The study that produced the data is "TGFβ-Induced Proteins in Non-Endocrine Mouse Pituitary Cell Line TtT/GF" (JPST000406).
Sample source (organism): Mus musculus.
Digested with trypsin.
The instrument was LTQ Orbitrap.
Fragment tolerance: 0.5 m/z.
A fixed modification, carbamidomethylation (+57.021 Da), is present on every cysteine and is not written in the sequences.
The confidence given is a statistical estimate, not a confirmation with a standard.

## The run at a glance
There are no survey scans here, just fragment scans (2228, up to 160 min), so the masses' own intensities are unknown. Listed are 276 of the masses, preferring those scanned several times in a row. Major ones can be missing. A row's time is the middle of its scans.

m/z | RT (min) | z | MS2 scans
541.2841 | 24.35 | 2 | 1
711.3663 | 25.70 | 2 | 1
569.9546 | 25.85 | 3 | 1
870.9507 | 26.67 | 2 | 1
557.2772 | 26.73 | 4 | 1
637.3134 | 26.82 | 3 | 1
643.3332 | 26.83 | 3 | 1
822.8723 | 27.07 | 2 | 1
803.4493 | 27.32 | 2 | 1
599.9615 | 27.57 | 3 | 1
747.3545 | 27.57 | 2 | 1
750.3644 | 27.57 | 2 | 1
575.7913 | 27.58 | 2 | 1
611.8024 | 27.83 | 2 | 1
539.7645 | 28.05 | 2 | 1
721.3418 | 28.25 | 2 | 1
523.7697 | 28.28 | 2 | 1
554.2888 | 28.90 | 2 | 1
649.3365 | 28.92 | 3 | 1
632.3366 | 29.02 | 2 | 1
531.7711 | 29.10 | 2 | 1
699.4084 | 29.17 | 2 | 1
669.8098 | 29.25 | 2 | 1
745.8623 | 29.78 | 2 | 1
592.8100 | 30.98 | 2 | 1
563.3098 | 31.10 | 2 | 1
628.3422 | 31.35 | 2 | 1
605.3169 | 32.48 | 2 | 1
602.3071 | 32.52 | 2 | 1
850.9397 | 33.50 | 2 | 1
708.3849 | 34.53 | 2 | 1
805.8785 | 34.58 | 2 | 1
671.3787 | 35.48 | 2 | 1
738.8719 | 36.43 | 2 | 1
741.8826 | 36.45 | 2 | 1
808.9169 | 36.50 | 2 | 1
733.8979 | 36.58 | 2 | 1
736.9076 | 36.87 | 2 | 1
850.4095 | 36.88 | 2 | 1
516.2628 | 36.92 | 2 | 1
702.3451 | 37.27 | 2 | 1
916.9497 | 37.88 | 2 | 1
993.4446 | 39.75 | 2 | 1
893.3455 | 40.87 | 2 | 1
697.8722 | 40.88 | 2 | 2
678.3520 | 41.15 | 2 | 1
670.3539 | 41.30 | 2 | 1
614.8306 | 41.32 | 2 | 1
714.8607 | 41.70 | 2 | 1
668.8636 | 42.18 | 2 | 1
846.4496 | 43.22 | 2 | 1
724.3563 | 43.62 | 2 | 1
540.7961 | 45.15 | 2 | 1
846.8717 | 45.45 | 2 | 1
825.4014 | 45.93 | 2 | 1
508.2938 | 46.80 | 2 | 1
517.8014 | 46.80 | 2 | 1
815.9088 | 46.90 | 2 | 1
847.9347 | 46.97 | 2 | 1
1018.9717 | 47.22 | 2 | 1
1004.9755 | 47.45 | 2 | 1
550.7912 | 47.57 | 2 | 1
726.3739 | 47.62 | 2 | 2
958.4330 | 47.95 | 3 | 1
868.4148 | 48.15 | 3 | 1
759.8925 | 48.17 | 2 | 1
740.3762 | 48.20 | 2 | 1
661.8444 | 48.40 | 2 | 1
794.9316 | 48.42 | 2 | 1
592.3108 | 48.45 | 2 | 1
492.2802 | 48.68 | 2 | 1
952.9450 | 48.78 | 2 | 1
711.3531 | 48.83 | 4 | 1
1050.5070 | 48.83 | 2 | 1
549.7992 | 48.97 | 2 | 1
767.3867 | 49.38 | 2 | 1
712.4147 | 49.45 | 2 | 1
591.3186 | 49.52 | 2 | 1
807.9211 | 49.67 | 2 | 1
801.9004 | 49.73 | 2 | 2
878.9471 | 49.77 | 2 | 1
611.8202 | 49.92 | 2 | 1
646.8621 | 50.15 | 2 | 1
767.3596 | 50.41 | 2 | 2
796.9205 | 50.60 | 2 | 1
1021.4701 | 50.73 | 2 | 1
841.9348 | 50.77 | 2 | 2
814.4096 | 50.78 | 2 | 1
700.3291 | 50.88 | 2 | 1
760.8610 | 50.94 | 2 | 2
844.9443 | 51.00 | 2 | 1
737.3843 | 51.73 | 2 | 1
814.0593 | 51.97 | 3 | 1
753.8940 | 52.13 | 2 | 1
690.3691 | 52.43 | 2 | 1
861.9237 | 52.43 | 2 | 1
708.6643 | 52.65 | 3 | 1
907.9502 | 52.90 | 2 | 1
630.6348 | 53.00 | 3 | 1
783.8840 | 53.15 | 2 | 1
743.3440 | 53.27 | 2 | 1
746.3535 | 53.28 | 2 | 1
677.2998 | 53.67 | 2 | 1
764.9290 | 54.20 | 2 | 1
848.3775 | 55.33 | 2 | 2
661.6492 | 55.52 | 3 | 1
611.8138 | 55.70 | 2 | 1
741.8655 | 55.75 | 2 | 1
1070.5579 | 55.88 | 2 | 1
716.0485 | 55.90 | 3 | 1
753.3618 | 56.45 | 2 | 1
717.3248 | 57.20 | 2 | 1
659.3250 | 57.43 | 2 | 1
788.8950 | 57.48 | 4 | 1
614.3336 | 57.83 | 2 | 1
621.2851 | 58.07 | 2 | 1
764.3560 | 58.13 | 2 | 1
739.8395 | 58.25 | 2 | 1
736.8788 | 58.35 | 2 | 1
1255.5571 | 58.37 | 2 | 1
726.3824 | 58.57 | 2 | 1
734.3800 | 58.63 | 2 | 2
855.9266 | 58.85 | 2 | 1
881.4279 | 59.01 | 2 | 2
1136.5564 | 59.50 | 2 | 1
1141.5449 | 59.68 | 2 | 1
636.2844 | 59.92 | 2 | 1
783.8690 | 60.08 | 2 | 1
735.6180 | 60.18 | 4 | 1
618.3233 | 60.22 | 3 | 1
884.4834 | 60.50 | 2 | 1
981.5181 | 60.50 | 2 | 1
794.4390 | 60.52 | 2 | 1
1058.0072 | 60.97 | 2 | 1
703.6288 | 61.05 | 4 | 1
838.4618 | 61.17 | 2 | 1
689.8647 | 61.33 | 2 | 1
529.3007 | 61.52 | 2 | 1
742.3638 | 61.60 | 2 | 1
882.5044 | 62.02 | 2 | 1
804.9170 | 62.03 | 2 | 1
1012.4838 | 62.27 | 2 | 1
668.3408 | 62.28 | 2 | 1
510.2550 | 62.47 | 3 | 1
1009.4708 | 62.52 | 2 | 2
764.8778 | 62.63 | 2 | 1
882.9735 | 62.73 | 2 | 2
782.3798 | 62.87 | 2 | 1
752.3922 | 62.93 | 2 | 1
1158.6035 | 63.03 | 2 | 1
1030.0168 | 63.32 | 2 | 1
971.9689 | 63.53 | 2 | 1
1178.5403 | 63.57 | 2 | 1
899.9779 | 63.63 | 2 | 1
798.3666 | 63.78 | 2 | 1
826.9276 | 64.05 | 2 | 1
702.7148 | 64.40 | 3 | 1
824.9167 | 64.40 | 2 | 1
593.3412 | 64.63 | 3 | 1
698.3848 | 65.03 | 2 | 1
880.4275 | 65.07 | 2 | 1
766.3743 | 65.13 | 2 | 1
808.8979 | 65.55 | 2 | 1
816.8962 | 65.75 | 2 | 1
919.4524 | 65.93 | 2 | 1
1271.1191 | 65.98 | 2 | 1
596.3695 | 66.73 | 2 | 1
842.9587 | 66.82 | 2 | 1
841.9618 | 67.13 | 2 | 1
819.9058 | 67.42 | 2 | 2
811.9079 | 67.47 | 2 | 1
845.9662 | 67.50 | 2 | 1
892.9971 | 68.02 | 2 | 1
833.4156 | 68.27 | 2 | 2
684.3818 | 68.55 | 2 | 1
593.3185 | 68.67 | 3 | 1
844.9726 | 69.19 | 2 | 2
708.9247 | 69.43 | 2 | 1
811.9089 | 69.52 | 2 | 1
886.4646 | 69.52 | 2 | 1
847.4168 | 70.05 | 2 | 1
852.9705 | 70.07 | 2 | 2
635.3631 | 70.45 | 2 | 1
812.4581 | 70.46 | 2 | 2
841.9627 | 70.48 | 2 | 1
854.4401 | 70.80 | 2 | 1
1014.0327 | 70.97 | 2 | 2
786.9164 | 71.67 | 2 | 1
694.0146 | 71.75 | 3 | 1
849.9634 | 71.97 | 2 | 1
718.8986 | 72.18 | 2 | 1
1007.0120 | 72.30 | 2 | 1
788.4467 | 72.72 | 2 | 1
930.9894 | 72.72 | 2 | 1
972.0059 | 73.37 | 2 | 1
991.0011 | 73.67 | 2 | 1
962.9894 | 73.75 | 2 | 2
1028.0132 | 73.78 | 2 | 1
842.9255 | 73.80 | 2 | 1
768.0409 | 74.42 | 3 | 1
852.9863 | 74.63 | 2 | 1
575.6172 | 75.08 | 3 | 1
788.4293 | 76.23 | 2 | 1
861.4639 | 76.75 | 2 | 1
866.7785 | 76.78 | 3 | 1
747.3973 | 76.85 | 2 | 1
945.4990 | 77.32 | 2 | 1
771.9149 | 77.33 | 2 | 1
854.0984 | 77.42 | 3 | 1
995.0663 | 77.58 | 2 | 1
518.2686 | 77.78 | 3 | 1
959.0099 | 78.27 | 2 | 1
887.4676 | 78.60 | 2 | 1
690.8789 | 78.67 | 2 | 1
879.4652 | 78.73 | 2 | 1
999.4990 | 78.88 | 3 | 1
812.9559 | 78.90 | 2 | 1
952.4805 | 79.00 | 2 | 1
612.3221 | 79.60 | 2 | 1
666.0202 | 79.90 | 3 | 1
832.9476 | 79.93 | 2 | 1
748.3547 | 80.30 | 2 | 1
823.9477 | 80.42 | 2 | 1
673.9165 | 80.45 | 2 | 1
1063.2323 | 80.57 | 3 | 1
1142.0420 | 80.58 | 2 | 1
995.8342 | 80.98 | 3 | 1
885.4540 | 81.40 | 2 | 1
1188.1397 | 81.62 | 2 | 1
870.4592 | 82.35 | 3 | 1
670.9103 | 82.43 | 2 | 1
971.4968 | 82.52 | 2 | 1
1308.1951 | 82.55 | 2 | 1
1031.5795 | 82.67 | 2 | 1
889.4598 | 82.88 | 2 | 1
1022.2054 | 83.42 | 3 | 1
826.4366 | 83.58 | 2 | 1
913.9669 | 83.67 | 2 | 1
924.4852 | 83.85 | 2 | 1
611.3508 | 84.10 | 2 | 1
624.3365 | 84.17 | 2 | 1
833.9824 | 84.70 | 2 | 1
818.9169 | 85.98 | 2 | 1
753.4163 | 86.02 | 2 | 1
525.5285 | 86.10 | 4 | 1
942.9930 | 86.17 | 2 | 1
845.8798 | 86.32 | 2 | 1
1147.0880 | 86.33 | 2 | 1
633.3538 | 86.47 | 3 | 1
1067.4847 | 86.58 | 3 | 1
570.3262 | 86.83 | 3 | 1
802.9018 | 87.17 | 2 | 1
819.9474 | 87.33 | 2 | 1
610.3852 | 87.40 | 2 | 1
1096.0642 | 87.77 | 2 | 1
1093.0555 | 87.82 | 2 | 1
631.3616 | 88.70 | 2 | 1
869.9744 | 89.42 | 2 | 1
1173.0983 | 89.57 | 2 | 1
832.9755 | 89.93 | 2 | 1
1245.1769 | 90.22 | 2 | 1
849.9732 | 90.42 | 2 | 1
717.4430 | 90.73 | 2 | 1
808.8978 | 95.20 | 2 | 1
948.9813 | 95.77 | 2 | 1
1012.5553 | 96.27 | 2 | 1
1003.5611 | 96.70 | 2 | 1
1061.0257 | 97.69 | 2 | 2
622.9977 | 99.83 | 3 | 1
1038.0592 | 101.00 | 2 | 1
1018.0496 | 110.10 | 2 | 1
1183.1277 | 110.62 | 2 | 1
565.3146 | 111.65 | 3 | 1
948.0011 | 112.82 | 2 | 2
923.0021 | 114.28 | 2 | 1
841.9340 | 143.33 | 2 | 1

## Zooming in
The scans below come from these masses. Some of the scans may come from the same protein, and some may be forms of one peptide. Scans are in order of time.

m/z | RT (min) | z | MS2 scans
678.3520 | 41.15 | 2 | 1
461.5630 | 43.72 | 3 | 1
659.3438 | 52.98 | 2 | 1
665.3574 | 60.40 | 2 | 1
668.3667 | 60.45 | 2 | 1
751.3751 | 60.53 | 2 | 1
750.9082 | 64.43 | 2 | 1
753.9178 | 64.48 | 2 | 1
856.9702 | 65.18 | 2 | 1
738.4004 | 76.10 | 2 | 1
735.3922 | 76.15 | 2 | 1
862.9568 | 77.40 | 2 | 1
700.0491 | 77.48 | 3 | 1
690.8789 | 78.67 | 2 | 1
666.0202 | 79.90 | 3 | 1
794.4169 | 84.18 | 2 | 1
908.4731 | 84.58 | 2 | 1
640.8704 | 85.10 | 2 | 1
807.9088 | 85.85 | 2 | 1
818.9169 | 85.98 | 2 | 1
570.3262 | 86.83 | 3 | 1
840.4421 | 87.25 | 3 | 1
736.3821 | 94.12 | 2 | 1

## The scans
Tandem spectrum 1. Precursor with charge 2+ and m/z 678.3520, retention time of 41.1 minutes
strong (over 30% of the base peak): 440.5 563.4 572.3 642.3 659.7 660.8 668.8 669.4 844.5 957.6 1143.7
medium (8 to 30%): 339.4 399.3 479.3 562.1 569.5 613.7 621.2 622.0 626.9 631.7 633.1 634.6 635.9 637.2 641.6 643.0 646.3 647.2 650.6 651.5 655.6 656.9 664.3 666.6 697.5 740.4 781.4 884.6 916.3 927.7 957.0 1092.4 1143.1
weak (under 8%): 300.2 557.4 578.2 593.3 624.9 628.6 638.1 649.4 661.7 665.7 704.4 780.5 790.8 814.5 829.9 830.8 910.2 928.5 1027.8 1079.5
Likeliest peptide: LVGEIM(ox)QETGTR(+6) [0.99]
What each peak is: 339.4 [y3], 440.5 [y4], 569.5 [y5], 697.5 [y6], 844.5 [y7], 957.6 [y8], 479.3 [y8++], 1143.7 [y10], 572.3 [y10++], 622.0 [y11++], 399.3 [b4], 659.7 [b6], 641.6 [b6-H2O], 669.4 [prec-H2O++]

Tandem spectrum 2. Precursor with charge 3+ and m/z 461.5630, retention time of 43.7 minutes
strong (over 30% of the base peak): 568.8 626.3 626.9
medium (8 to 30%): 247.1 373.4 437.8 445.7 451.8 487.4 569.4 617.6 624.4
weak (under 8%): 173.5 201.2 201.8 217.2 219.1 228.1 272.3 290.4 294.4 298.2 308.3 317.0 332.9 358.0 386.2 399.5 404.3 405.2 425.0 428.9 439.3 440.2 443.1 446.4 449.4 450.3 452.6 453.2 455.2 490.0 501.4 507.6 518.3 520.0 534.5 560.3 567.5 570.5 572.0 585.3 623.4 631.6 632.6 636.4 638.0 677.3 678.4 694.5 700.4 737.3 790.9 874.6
Likeliest peptide: MDYVEINIDHK(+6) [0.99]
What each peak is: 290.4 [y2], 405.2 [y3], 518.3 [y4], 317.0 [y5++], 373.4 [y6++], 874.6 [y7], 437.8 [y7++], 487.4 [y8++], 568.8 [y9++], 626.3 [y10++], 247.1 [b2], 490.0 [b8++], 272.3 [y2-H2O], 501.4 [y4-NH3], 617.6 [y10-H2O++]

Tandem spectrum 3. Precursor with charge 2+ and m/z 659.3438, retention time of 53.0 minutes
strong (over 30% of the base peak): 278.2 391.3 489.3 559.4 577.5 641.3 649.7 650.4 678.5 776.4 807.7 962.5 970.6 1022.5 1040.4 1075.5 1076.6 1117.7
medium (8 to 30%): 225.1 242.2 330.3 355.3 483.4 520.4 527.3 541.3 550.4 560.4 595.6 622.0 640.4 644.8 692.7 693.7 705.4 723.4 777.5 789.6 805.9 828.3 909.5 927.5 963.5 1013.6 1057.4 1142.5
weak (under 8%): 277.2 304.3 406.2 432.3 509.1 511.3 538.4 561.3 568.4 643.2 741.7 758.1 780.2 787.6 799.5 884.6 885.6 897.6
Likeliest peptide: LSFYETGEIPR(+6) [0.99]
What each peak is: 278.2 [y2], 391.3 [y3], 520.4 [y4], 577.5 [y5], 678.5 [y6], 807.7 [y7], 970.6 [y8], 1117.7 [y9], 559.4 [y9++], 511.3 [b4], 640.4 [b5], 927.5 [b8], 1040.4 [b9], 789.6 [y7-H2O], 550.4 [y9-H2O++], 330.3 [b3-H2O], 723.4 [b6-H2O], 909.5 [b8-H2O], 1022.5 [b9-H2O], 483.4 [a4], 650.4 [prec-H2O++]

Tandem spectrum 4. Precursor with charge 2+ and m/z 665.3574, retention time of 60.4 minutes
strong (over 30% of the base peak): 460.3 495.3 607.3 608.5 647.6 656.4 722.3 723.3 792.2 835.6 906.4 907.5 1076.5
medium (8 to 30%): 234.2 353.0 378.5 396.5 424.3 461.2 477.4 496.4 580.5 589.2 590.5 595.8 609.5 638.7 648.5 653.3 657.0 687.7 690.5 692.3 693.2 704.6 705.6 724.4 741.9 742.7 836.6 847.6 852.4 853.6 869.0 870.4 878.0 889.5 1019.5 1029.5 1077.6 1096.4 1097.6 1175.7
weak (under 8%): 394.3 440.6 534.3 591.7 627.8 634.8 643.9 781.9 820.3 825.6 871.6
Likeliest peptide: GPVGLAIDFPESK [0.99]
What each peak is: 234.2 [y2], 460.3 [y4], 607.3 [y5], 722.3 [y6], 835.6 [y7], 906.4 [y8], 1019.5 [y9], 1076.5 [y10], 1175.7 [y11], 424.3 [b5], 495.3 [b6], 870.4 [b9], 627.8 [y12-H2O++], 477.4 [b6-H2O], 852.4 [b9-H2O], 656.4 [prec-H2O++], 461.2 [y4 isotope], 496.4 [b6 isotope], 836.6 [y7 isotope], 871.6 [b9 isotope], 907.5 [y8 isotope], 1077.6 [y10 isotope]

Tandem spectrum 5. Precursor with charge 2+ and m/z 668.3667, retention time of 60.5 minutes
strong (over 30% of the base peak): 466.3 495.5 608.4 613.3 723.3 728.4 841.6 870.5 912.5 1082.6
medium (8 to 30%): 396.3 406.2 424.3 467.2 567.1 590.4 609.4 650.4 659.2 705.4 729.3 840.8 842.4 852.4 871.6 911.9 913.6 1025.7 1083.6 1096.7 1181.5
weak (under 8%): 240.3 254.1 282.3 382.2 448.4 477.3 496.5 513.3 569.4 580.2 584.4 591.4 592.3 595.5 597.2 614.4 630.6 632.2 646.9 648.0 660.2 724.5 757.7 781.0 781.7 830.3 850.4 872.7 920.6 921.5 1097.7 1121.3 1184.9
Against scan 4, the neutral mass is about 6.02 Da heavier. Recurring here: that scan's b5, b6 and b9. Shifted by that mass: scan 4's y2 to 240.3, y4 to 466.3, y5 to 613.3, y6 to 728.4, y7 to 841.6.
Likeliest peptide: GPVGLAIDFPESK(+6) [0.99]
What each peak is: 240.3 [y2], 466.3 [y4], 613.3 [y5], 728.4 [y6], 841.6 [y7], 912.5 [y8], 1025.7 [y9], 513.3 [y9++], 1082.6 [y10], 254.1 [b3], 424.3 [b5], 495.5 [b6], 608.4 [b7], 723.3 [b8], 870.5 [b9], 1096.7 [b11], 406.2 [b5-H2O], 477.3 [b6-H2O], 590.4 [b7-H2O], 705.4 [b8-H2O], 852.4 [b9-H2O], 396.3 [a5], 659.2 [prec-H2O++], 467.2 [y4 isotope], 496.5 [b6 isotope], 609.4 [b7 isotope], 614.4 [y5 isotope], 724.5 [b8 isotope], 729.3 [y6 isotope], 842.4 [y7 isotope], 871.6 [b9 isotope], 913.6 [y8 isotope], 1083.6 [y10 isotope], 1097.7 [b11 isotope]

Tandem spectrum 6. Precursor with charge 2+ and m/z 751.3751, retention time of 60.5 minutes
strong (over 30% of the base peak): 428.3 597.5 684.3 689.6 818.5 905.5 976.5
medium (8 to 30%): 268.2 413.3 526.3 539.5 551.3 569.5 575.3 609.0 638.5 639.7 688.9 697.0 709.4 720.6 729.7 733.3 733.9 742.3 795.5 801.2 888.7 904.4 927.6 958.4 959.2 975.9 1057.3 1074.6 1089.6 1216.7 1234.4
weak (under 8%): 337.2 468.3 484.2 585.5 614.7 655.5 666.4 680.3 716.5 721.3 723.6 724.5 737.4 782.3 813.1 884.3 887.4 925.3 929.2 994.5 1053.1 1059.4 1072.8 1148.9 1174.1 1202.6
Likeliest peptide: GLELIASENFCSR(+6) [0.99]
What each peak is: 268.2 [y2], 428.3 [y3], 575.3 [y4], 689.6 [y5], 818.5 [y6], 905.5 [y7], 976.5 [y8], 1089.6 [y9], 1202.6 [y10], 413.3 [b4], 526.3 [b5], 597.5 [b6], 684.3 [b7], 927.6 [b9], 1074.6 [b10], 1234.4 [b11], 887.4 [y7-H2O], 795.5 [b8-H2O], 1216.7 [b11-H2O], 569.5 [a6], 742.3 [prec-H2O++]

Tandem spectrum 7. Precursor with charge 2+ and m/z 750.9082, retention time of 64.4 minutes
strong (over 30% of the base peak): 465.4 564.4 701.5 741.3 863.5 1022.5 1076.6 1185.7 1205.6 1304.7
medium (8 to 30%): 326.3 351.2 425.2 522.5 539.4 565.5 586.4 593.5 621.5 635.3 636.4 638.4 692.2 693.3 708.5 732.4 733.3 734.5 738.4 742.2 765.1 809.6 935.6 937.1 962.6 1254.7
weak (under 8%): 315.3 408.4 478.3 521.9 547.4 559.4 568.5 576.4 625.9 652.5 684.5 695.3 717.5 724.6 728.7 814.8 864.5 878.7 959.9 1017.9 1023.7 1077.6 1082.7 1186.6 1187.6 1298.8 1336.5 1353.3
Likeliest peptide: VPVENVLGEVGGGFK [0.99]
What each peak is: 351.2 [y3], 465.4 [y5], 564.4 [y6], 693.3 [y7], 863.5 [y9], 962.6 [y10], 1076.6 [y11], 1205.6 [y12], 1304.7 [y13], 701.5 [y14++], 425.2 [b4], 539.4 [b5], 638.4 [b6], 547.4 [y6-NH3], 732.4 [y8-H2O], 621.5 [b6-NH3], 565.5 [y6 isotope], 864.5 [y9 isotope], 1077.6 [y11 isotope]

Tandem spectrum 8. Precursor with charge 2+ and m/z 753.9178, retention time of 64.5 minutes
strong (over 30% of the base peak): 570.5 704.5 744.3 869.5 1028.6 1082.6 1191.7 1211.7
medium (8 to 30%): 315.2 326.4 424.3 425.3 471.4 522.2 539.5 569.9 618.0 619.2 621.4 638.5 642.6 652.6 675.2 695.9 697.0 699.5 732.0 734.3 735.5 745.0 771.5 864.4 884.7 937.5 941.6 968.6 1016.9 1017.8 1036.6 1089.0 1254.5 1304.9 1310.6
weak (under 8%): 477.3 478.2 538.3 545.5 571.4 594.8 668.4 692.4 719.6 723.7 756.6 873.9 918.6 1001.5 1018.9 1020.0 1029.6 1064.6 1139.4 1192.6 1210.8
Against scan 7, this peptide measures about 6.02 Da heavier. The peaks in common include that scan's b5 and b6. Moved by the same mass: that scan's y5 to 471.4, y6 to 570.5, y7 to 699.5, y9 to 869.5, y10 to 968.6.
Likeliest peptide: VPVENVLGEVGGGFK(+6) [0.99]
What each peak is: 471.4 [y5], 570.5 [y6], 699.5 [y7], 756.6 [y8], 869.5 [y9], 968.6 [y10], 1082.6 [y11], 1211.7 [y12], 1310.6 [y13], 704.5 [y14++], 539.5 [b5], 638.5 [b6], 937.5 [b9], 1036.6 [b10], 1064.6 [y11-H2O], 522.2 [b5-NH3], 621.4 [b6-NH3], 734.3 [b7-NH3], 745.0 [prec-H2O++], 571.4 [y6 isotope]

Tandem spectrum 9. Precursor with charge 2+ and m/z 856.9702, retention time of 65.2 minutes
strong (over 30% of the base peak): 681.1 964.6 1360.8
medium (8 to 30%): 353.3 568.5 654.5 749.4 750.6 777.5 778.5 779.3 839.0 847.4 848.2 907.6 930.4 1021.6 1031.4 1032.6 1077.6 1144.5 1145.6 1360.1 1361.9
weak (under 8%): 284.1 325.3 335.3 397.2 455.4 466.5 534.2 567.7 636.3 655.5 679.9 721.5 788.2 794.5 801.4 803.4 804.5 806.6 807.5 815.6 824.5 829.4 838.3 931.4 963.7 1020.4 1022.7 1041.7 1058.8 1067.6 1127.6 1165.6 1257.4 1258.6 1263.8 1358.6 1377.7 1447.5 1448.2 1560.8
Likeliest peptide: VGPVPWLGPQTDEAIK(+6) [0.99]
What each peak is: 907.6 [y8], 964.6 [y9], 1077.6 [y10], 1263.8 [y11], 1360.8 [y12], 681.1 [y12++], 779.3 [y14++], 807.5 [y15++], 353.3 [b4], 636.3 [b6], 749.4 [b7], 806.6 [b8], 1560.8 [b15], 335.3 [b4-H2O], 1358.6 [b13-H2O], 325.3 [a4], 848.2 [prec-H2O++], 1361.9 [y12 isotope]

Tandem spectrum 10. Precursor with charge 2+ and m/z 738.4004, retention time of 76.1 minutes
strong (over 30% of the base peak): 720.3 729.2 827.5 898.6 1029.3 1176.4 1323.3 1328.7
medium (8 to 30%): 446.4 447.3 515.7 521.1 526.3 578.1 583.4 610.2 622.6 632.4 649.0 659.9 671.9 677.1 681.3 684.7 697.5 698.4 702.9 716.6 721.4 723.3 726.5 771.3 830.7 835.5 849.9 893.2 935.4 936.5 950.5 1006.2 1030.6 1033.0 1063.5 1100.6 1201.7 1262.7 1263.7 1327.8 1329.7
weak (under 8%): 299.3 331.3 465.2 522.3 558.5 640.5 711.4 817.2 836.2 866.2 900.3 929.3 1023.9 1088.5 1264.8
Likeliest peptide: VIYAMAEDGLLFK(+6) [0.99]
What each peak is: 526.3 [y4], 583.4 [y5], 698.4 [y6], 827.5 [y7], 898.6 [y8], 1029.3 [y9], 1100.6 [y10], 1263.7 [y11], 632.4 [y11++], 447.3 [b4], 578.1 [b5], 893.2 [b8], 950.5 [b9], 1063.5 [b10], 1176.4 [b11], 681.3 [y6-NH3], 729.2 [prec-H2O++], 1264.8 [y11 isotope]

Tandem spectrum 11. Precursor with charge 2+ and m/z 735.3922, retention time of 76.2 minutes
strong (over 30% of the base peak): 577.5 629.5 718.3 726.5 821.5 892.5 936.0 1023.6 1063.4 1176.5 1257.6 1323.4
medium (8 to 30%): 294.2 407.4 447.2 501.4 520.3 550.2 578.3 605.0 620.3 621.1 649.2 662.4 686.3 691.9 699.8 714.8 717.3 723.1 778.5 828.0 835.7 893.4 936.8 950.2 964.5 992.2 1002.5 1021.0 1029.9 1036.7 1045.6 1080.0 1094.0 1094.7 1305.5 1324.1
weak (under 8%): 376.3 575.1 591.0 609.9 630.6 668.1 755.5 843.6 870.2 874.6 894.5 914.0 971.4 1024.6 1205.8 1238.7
Against scan 10, this peptide measures about 6.02 Da lighter. Recurring here: scan 10's b4, b10 and b11. Moved by the same mass: that scan's y4 to 520.3, y5 to 577.5, y7 to 821.5, y8 to 892.5, y9 to 1023.6.
Likeliest peptide: VIYAMAEDGLLFK [0.99]
What each peak is: 294.2 [y2], 407.4 [y3], 520.3 [y4], 577.5 [y5], 821.5 [y7], 892.5 [y8], 1023.6 [y9], 1094.7 [y10], 1257.6 [y11], 629.5 [y11++], 376.3 [b3], 447.2 [b4], 649.2 [b6], 778.5 [b7], 1063.4 [b10], 1176.5 [b11], 1323.4 [b12], 874.6 [y8-H2O], 1045.6 [b10-H2O], 550.2 [a5], 726.5 [prec-H2O++], 1024.6 [y9 isotope]

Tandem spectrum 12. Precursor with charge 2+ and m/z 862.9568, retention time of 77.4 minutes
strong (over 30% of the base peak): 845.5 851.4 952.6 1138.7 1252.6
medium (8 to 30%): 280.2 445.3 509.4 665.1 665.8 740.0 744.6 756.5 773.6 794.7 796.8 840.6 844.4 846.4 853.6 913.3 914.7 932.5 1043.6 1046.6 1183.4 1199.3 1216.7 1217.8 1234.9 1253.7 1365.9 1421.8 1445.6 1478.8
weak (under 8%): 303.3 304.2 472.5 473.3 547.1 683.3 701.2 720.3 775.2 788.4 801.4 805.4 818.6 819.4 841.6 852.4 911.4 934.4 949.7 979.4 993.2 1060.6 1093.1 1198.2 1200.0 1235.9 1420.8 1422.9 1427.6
Likeliest peptide: FVLINWTGEGVNDVR(+6) [0.99]
What each peak is: 280.2 [y2], 509.4 [y4], 794.7 [y7], 851.4 [y8], 952.6 [y9], 1138.7 [y10], 1252.6 [y11], 1365.9 [y12], 1478.8 [y13], 740.0 [y13++], 473.3 [b4], 773.6 [b6], 1060.6 [b9], 1216.7 [b11], 1445.6 [b13], 934.4 [y9-H2O], 756.5 [b6-NH3], 914.7 [b8-NH3], 1043.6 [b9-NH3], 1427.6 [b13-H2O], 445.3 [a4], 852.4 [y8 isotope], 1217.8 [b11 isotope], 1253.7 [y11 isotope]

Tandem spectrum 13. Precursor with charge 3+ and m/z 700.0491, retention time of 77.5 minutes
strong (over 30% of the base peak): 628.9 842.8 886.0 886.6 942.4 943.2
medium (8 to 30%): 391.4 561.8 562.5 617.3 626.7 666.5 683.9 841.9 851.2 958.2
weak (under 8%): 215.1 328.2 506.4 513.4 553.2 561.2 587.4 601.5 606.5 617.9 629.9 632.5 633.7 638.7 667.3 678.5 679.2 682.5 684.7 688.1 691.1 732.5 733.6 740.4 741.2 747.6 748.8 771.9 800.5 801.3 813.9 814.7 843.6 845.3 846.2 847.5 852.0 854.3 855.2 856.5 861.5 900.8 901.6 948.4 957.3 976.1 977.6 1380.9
Likeliest peptide: TLISGM(ox)IDEPHAIVVDPLR(+6) [0.99]
What each peak is: 391.4 [y3], 506.4 [y4], 513.4 [y9++], 561.8 [y10++], 626.7 [y11++], 683.9 [y12++], 740.4 [y13++], 813.9 [y14++], 842.8 [y15++], 886.0 [y16++], 942.4 [y17++], 628.9 [y17+++], 666.5 [y18+++], 215.1 [b2], 328.2 [b3], 732.5 [b7], 847.5 [b8], 747.6 [b14++], 587.4 [y5-H2O], 800.5 [y7-NH3], 617.3 [y11-H2O++], 733.6 [b7 isotope]

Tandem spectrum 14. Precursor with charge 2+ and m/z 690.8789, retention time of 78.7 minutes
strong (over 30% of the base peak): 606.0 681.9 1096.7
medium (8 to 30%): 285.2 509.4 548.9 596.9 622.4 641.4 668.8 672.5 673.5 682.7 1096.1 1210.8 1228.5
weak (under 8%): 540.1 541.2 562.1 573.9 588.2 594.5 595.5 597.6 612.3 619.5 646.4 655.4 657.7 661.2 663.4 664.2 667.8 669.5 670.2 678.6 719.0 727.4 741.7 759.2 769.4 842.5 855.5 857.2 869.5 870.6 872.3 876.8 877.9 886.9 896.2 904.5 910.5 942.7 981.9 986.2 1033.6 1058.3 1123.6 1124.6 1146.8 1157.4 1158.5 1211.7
Likeliest peptide: GINPETFLNEIK(+6) [0.99]
What each peak is: 509.4 [y4], 622.4 [y5], 769.4 [y6], 870.6 [y7], 1096.7 [y9], 548.9 [y9++], 1210.8 [y10], 606.0 [y10++], 285.2 [b3], 612.3 [b6], 1228.5 [b11], 596.9 [y10-H2O++], 855.5 [b8-NH3], 681.9 [prec-H2O++]

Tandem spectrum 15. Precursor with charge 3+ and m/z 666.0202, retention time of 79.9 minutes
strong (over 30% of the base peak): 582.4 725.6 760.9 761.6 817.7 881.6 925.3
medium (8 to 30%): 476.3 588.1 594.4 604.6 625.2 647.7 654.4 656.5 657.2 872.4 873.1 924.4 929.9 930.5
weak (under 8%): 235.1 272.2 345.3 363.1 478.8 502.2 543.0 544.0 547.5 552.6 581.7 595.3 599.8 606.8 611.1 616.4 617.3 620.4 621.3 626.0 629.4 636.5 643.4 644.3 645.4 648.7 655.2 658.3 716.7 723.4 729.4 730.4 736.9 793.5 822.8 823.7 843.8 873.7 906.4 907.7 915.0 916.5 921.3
Likeliest peptide: FSQLAEAYEVLSDEVK(+6)R(+6) [0.99]
What each peak is: 544.0 [y9++], 625.2 [y10++], 725.6 [y12++], 760.9 [y13++], 817.7 [y14++], 881.6 [y15++], 588.1 [y15+++], 925.3 [y16++], 235.1 [b2], 363.1 [b3], 476.3 [b4], 872.4 [y15-H2O++], 729.4 [b7-H2O]

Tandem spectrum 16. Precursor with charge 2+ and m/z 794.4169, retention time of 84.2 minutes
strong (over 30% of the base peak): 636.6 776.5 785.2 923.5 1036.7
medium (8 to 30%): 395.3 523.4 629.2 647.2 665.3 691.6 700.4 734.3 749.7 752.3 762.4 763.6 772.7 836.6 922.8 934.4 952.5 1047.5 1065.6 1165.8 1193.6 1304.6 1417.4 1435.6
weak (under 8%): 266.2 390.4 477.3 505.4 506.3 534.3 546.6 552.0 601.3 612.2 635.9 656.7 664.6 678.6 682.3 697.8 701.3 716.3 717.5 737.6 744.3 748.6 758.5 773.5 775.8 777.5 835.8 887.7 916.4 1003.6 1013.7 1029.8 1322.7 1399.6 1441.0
Likeliest peptide: TSSM(ox)EISSILQELK(+6) [0.99]
What each peak is: 266.2 [y2], 395.3 [y3], 523.4 [y4], 636.6 [y5], 836.6 [y7], 923.5 [y8], 1036.7 [y9], 1165.8 [y10], 700.4 [y12++], 665.3 [b6], 752.3 [b7], 952.5 [b9], 1065.6 [b10], 1193.6 [b11], 1322.7 [b12], 1435.6 [b13], 505.4 [y4-H2O], 506.3 [y4-NH3], 691.6 [y12-H2O++], 534.3 [b5-H2O], 647.2 [b6-H2O], 734.3 [b7-H2O], 934.4 [b9-H2O], 1047.5 [b10-H2O], 1304.6 [b12-H2O], 785.2 [prec-H2O++]

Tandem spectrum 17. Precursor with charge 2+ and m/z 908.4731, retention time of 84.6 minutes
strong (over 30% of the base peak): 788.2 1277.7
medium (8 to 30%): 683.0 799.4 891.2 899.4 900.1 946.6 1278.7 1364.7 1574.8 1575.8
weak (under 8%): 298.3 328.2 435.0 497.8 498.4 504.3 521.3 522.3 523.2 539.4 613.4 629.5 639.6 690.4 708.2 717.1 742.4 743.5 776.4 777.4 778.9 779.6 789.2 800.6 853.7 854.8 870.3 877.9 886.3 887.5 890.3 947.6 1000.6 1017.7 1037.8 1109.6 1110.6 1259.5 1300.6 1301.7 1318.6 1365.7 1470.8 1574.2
Likeliest peptide: QLPLSPAYFGEDGIFR(+6) [0.99]
What each peak is: 328.2 [y2], 498.4 [y4], 613.4 [y5], 742.4 [y6], 799.4 [y7], 946.6 [y8], 1109.6 [y9], 1277.7 [y11], 639.6 [y11++], 1364.7 [y12], 683.0 [y12++], 1574.8 [y14], 788.2 [y14++], 539.4 [b5], 778.9 [y14-H2O++], 521.3 [b5-H2O], 522.3 [b5-NH3], 690.4 [b7-NH3], 1300.6 [b12-H2O], 1301.7 [b12-NH3], 1470.8 [b14-H2O], 899.4 [prec-H2O++], 800.6 [y7 isotope], 947.6 [y8 isotope], 1110.6 [y9 isotope], 1278.7 [y11 isotope], 1365.7 [y12 isotope], 1575.8 [y14 isotope]

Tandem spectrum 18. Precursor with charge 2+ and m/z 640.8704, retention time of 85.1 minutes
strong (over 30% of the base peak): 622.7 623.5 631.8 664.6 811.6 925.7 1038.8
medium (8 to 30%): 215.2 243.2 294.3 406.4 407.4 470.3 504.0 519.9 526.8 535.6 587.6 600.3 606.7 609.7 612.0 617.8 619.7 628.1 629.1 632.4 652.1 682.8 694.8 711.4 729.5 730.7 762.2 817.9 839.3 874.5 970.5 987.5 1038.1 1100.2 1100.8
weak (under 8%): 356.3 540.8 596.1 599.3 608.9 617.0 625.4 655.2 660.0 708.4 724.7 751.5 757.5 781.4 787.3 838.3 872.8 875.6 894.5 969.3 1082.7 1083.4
Likeliest peptide: LEINFEQLLR(+6) [0.99]
What each peak is: 294.3 [y2], 407.4 [y3], 535.6 [y4], 664.6 [y5], 811.6 [y6], 406.4 [y6++], 925.7 [y7], 1038.8 [y8], 519.9 [y8++], 243.2 [b2], 356.3 [b3], 470.3 [b4], 874.5 [b7], 1100.8 [b9], 729.5 [b6-NH3], 1082.7 [b9-H2O], 215.2 [a2], 631.8 [prec-H2O++], 875.6 [b7 isotope]

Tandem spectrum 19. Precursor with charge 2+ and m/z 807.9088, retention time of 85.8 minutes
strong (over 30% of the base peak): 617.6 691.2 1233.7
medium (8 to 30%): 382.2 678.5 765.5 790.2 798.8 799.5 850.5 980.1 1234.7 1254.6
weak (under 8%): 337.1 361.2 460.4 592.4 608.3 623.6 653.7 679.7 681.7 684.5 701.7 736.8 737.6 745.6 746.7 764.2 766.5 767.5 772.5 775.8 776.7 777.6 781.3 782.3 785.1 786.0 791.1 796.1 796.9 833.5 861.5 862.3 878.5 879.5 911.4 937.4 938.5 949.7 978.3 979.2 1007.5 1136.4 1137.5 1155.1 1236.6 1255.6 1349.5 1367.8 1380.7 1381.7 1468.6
Likeliest peptide: SFFPEEISSMVLTK [0.99]
What each peak is: 361.2 [y3], 460.4 [y4], 678.5 [y6], 765.5 [y7], 878.5 [y8], 1007.5 [y9], 1233.7 [y11], 617.6 [y11++], 1380.7 [y12], 691.2 [y12++], 382.2 [b3], 608.3 [b5], 850.5 [b7], 937.4 [b8], 1254.6 [b11], 1367.8 [b12], 1468.6 [b13], 861.5 [y8-NH3], 1137.5 [b10-H2O], 1236.6 [b11-H2O], 798.8 [prec-H2O++], 679.7 [y6 isotope], 766.5 [y7 isotope], 879.5 [y8 isotope], 938.5 [b8 isotope], 1234.7 [y11 isotope], 1255.6 [b11 isotope], 1381.7 [y12 isotope]

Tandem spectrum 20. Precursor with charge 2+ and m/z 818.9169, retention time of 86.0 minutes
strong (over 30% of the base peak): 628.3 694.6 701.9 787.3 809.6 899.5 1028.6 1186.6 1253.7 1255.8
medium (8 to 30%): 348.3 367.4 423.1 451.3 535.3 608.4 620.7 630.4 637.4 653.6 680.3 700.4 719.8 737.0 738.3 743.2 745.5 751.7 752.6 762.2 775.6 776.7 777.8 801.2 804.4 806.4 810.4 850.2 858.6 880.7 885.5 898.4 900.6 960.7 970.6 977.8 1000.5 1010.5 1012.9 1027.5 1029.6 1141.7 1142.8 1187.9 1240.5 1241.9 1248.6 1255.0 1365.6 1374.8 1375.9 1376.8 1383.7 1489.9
Compared with scan 19, this peptide measures about 22.02 Da heavier. The peaks in common include scan 19's b5. Moved by the same mass, divided by the ion's charge: scan 19's y6 to 700.4, y7 to 787.3, y11 to 1255.8, y11++ to 628.3, y12++ to 701.9.
Likeliest peptide: SFFPEEISSM(ox)VLTK(+6) [0.99]
What each peak is: 367.4 [y3], 700.4 [y6], 787.3 [y7], 1255.8 [y11], 628.3 [y11++], 701.9 [y12++], 775.6 [y13++], 608.4 [b5], 1383.7 [b12], 1141.7 [y10-NH3], 1365.6 [b12-H2O], 809.6 [prec-H2O++], 1142.8 [y10-NH3 isotope]

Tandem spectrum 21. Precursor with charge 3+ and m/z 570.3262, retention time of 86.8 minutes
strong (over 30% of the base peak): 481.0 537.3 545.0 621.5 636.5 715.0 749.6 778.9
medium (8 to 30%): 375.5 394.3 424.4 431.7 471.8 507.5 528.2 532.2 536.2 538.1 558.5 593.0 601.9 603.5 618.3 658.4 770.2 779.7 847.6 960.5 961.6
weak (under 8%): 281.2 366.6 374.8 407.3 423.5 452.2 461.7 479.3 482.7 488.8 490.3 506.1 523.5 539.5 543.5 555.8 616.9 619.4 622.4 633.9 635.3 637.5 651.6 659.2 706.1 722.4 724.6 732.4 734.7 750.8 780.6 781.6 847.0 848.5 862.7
Likeliest peptide: DPAHTVPELIELLQK(+6) [0.99]
What each peak is: 281.2 [y2], 394.3 [y3], 507.5 [y4], 636.5 [y5], 749.6 [y6], 375.5 [y6++], 862.7 [y7], 431.7 [y7++], 545.0 [y9++], 532.2 [y14+++], 621.5 [b6], 847.6 [b8], 424.4 [b8++], 960.5 [b9], 481.0 [b9++], 537.3 [b10++], 601.9 [b11++], 658.4 [b12++], 715.0 [b13++], 778.9 [b14++], 471.8 [b9-H2O++], 593.0 [b11-H2O++], 770.2 [b14-H2O++], 622.4 [b6 isotope], 637.5 [y5 isotope], 750.8 [y6 isotope], 848.5 [b8 isotope], 961.6 [b9 isotope]

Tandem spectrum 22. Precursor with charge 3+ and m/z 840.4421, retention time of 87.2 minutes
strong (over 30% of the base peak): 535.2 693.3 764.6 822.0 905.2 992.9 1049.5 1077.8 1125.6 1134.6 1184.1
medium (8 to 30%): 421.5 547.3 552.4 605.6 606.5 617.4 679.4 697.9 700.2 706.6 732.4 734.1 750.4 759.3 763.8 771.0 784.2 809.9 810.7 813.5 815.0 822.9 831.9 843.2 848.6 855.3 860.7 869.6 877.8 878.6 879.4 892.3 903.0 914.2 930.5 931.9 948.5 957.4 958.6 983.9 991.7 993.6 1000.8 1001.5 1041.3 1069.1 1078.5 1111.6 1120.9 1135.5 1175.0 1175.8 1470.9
Likeliest peptide: ILQNSHGVEEEYQDLASALGLVK(+6) [0.99]
What each peak is: 535.2 [y5], 750.4 [b7], 700.2 [b12++], 822.0 [b14++], 878.6 [b15++], 957.4 [b17++], 1049.5 [b19++], 1077.8 [b20++], 1134.6 [b21++], 1184.1 [b22++], 732.4 [b7-H2O], 869.6 [b15-H2O++], 948.5 [b17-H2O++], 1069.1 [b20-H2O++], 1125.6 [b21-H2O++], 693.3 [y7 or b6], 764.6 [y8 or b13++], 914.2 [y17++ or b16++], 992.9 [b18++ or y10]

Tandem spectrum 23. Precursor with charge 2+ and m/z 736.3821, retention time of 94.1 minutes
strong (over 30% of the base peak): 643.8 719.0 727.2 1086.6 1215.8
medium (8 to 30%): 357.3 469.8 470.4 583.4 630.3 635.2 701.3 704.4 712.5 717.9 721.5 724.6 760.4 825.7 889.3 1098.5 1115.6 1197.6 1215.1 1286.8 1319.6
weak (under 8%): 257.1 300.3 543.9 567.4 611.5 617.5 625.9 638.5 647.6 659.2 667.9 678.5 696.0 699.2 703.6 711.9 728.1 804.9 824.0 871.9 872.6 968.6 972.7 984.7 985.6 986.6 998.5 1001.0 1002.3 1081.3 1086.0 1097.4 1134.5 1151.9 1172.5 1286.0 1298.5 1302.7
Likeliest peptide: NAAENM(ox)LEILGFK(+6) [0.99]
What each peak is: 300.3 [y2], 357.3 [y3], 470.4 [y4], 583.4 [y5], 712.5 [y6], 825.7 [y7], 972.7 [y8], 1086.6 [y9], 543.9 [y9++], 1215.8 [y10], 1286.8 [y11], 643.8 [y11++], 257.1 [b3], 760.4 [b7], 889.3 [b8], 1115.6 [b10], 1172.5 [b11], 1319.6 [b12], 1197.6 [y10-H2O], 630.3 [b6-NH3], 1098.5 [b10-NH3], 1302.7 [b12-NH3], 727.2 [prec-H2O++]

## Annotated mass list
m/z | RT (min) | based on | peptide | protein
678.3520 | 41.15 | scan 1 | LVGEIM(ox)QETGTR(+6) | Hdlbp
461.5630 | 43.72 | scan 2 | MDYVEINIDHK(+6) | Hdlbp
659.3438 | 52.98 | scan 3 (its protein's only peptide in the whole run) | LSFYETGEIPR(+6) | Nop56 (rests on one peptide)
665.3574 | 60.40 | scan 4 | GPVGLAIDFPESK | Lrp1
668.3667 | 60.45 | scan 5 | GPVGLAIDFPESK(+6) | Lrp1
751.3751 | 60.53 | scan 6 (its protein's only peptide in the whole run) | GLELIASENFCSR(+6) | Shmt2 (rests on one peptide)
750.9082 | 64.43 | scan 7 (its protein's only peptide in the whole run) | VPVENVLGEVGGGFK | Acad9 (rests on one peptide)
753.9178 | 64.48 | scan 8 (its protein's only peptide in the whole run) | VPVENVLGEVGGGFK(+6) | Acad9 (rests on one peptide)
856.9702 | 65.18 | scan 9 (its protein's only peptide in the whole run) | VGPVPWLGPQTDEAIK(+6) | Fech (rests on one peptide)
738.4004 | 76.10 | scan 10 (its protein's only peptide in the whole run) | VIYAMAEDGLLFK(+6) | Slc7a1 (or a close relative) (rests on one peptide)
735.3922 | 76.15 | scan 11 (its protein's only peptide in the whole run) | VIYAMAEDGLLFK | Slc7a1 (or a close relative) (rests on one peptide)
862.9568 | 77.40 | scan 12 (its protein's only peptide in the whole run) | FVLINWTGEGVNDVR(+6) | Dbnl (rests on one peptide)
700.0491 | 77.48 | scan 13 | TLISGM(ox)IDEPHAIVVDPLR(+6) | Lrp1
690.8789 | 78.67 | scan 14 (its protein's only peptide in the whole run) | GINPETFLNEIK(+6) | Itga11 (rests on one peptide)
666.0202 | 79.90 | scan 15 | FSQLAEAYEVLSDEVK(+6)R(+6) | Dnaja3
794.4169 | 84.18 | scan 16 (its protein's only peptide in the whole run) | TSSM(ox)EISSILQELK(+6) | Cep170 (rests on one peptide)
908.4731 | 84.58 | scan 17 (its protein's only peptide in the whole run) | QLPLSPAYFGEDGIFR(+6) | Pbxip1 (rests on one peptide)
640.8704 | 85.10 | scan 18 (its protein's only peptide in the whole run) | LEINFEQLLR(+6) | Nexn (rests on one peptide)
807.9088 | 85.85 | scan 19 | SFFPEEISSMVLTK | Hspa1a (or a close relative)
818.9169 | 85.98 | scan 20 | SFFPEEISSM(ox)VLTK(+6) | Hspa1a (or a close relative)
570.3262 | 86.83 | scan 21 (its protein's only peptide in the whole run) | DPAHTVPELIELLQK(+6) | Pum3 (rests on one peptide)
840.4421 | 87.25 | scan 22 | ILQNSHGVEEEYQDLASALGLVK(+6) | Arhgef2
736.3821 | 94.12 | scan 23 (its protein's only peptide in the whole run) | NAAENM(ox)LEILGFK(+6) | Stau1 (rests on one peptide)

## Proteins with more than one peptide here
- Scans 1 and 2: 2 peptides of Vigilin (Hdlbp, Q8VDJ3). These scans cover residues 244-255 and 435-445 of its 1268 residues.
- Scans 4, 5 and 13: 2 peptides of Prolow-density lipoprotein receptor-related protein 1 (Lrp1, Q91ZX7). These scans cover residues 1744-1756 and 3995-4013 of its 4545 residues.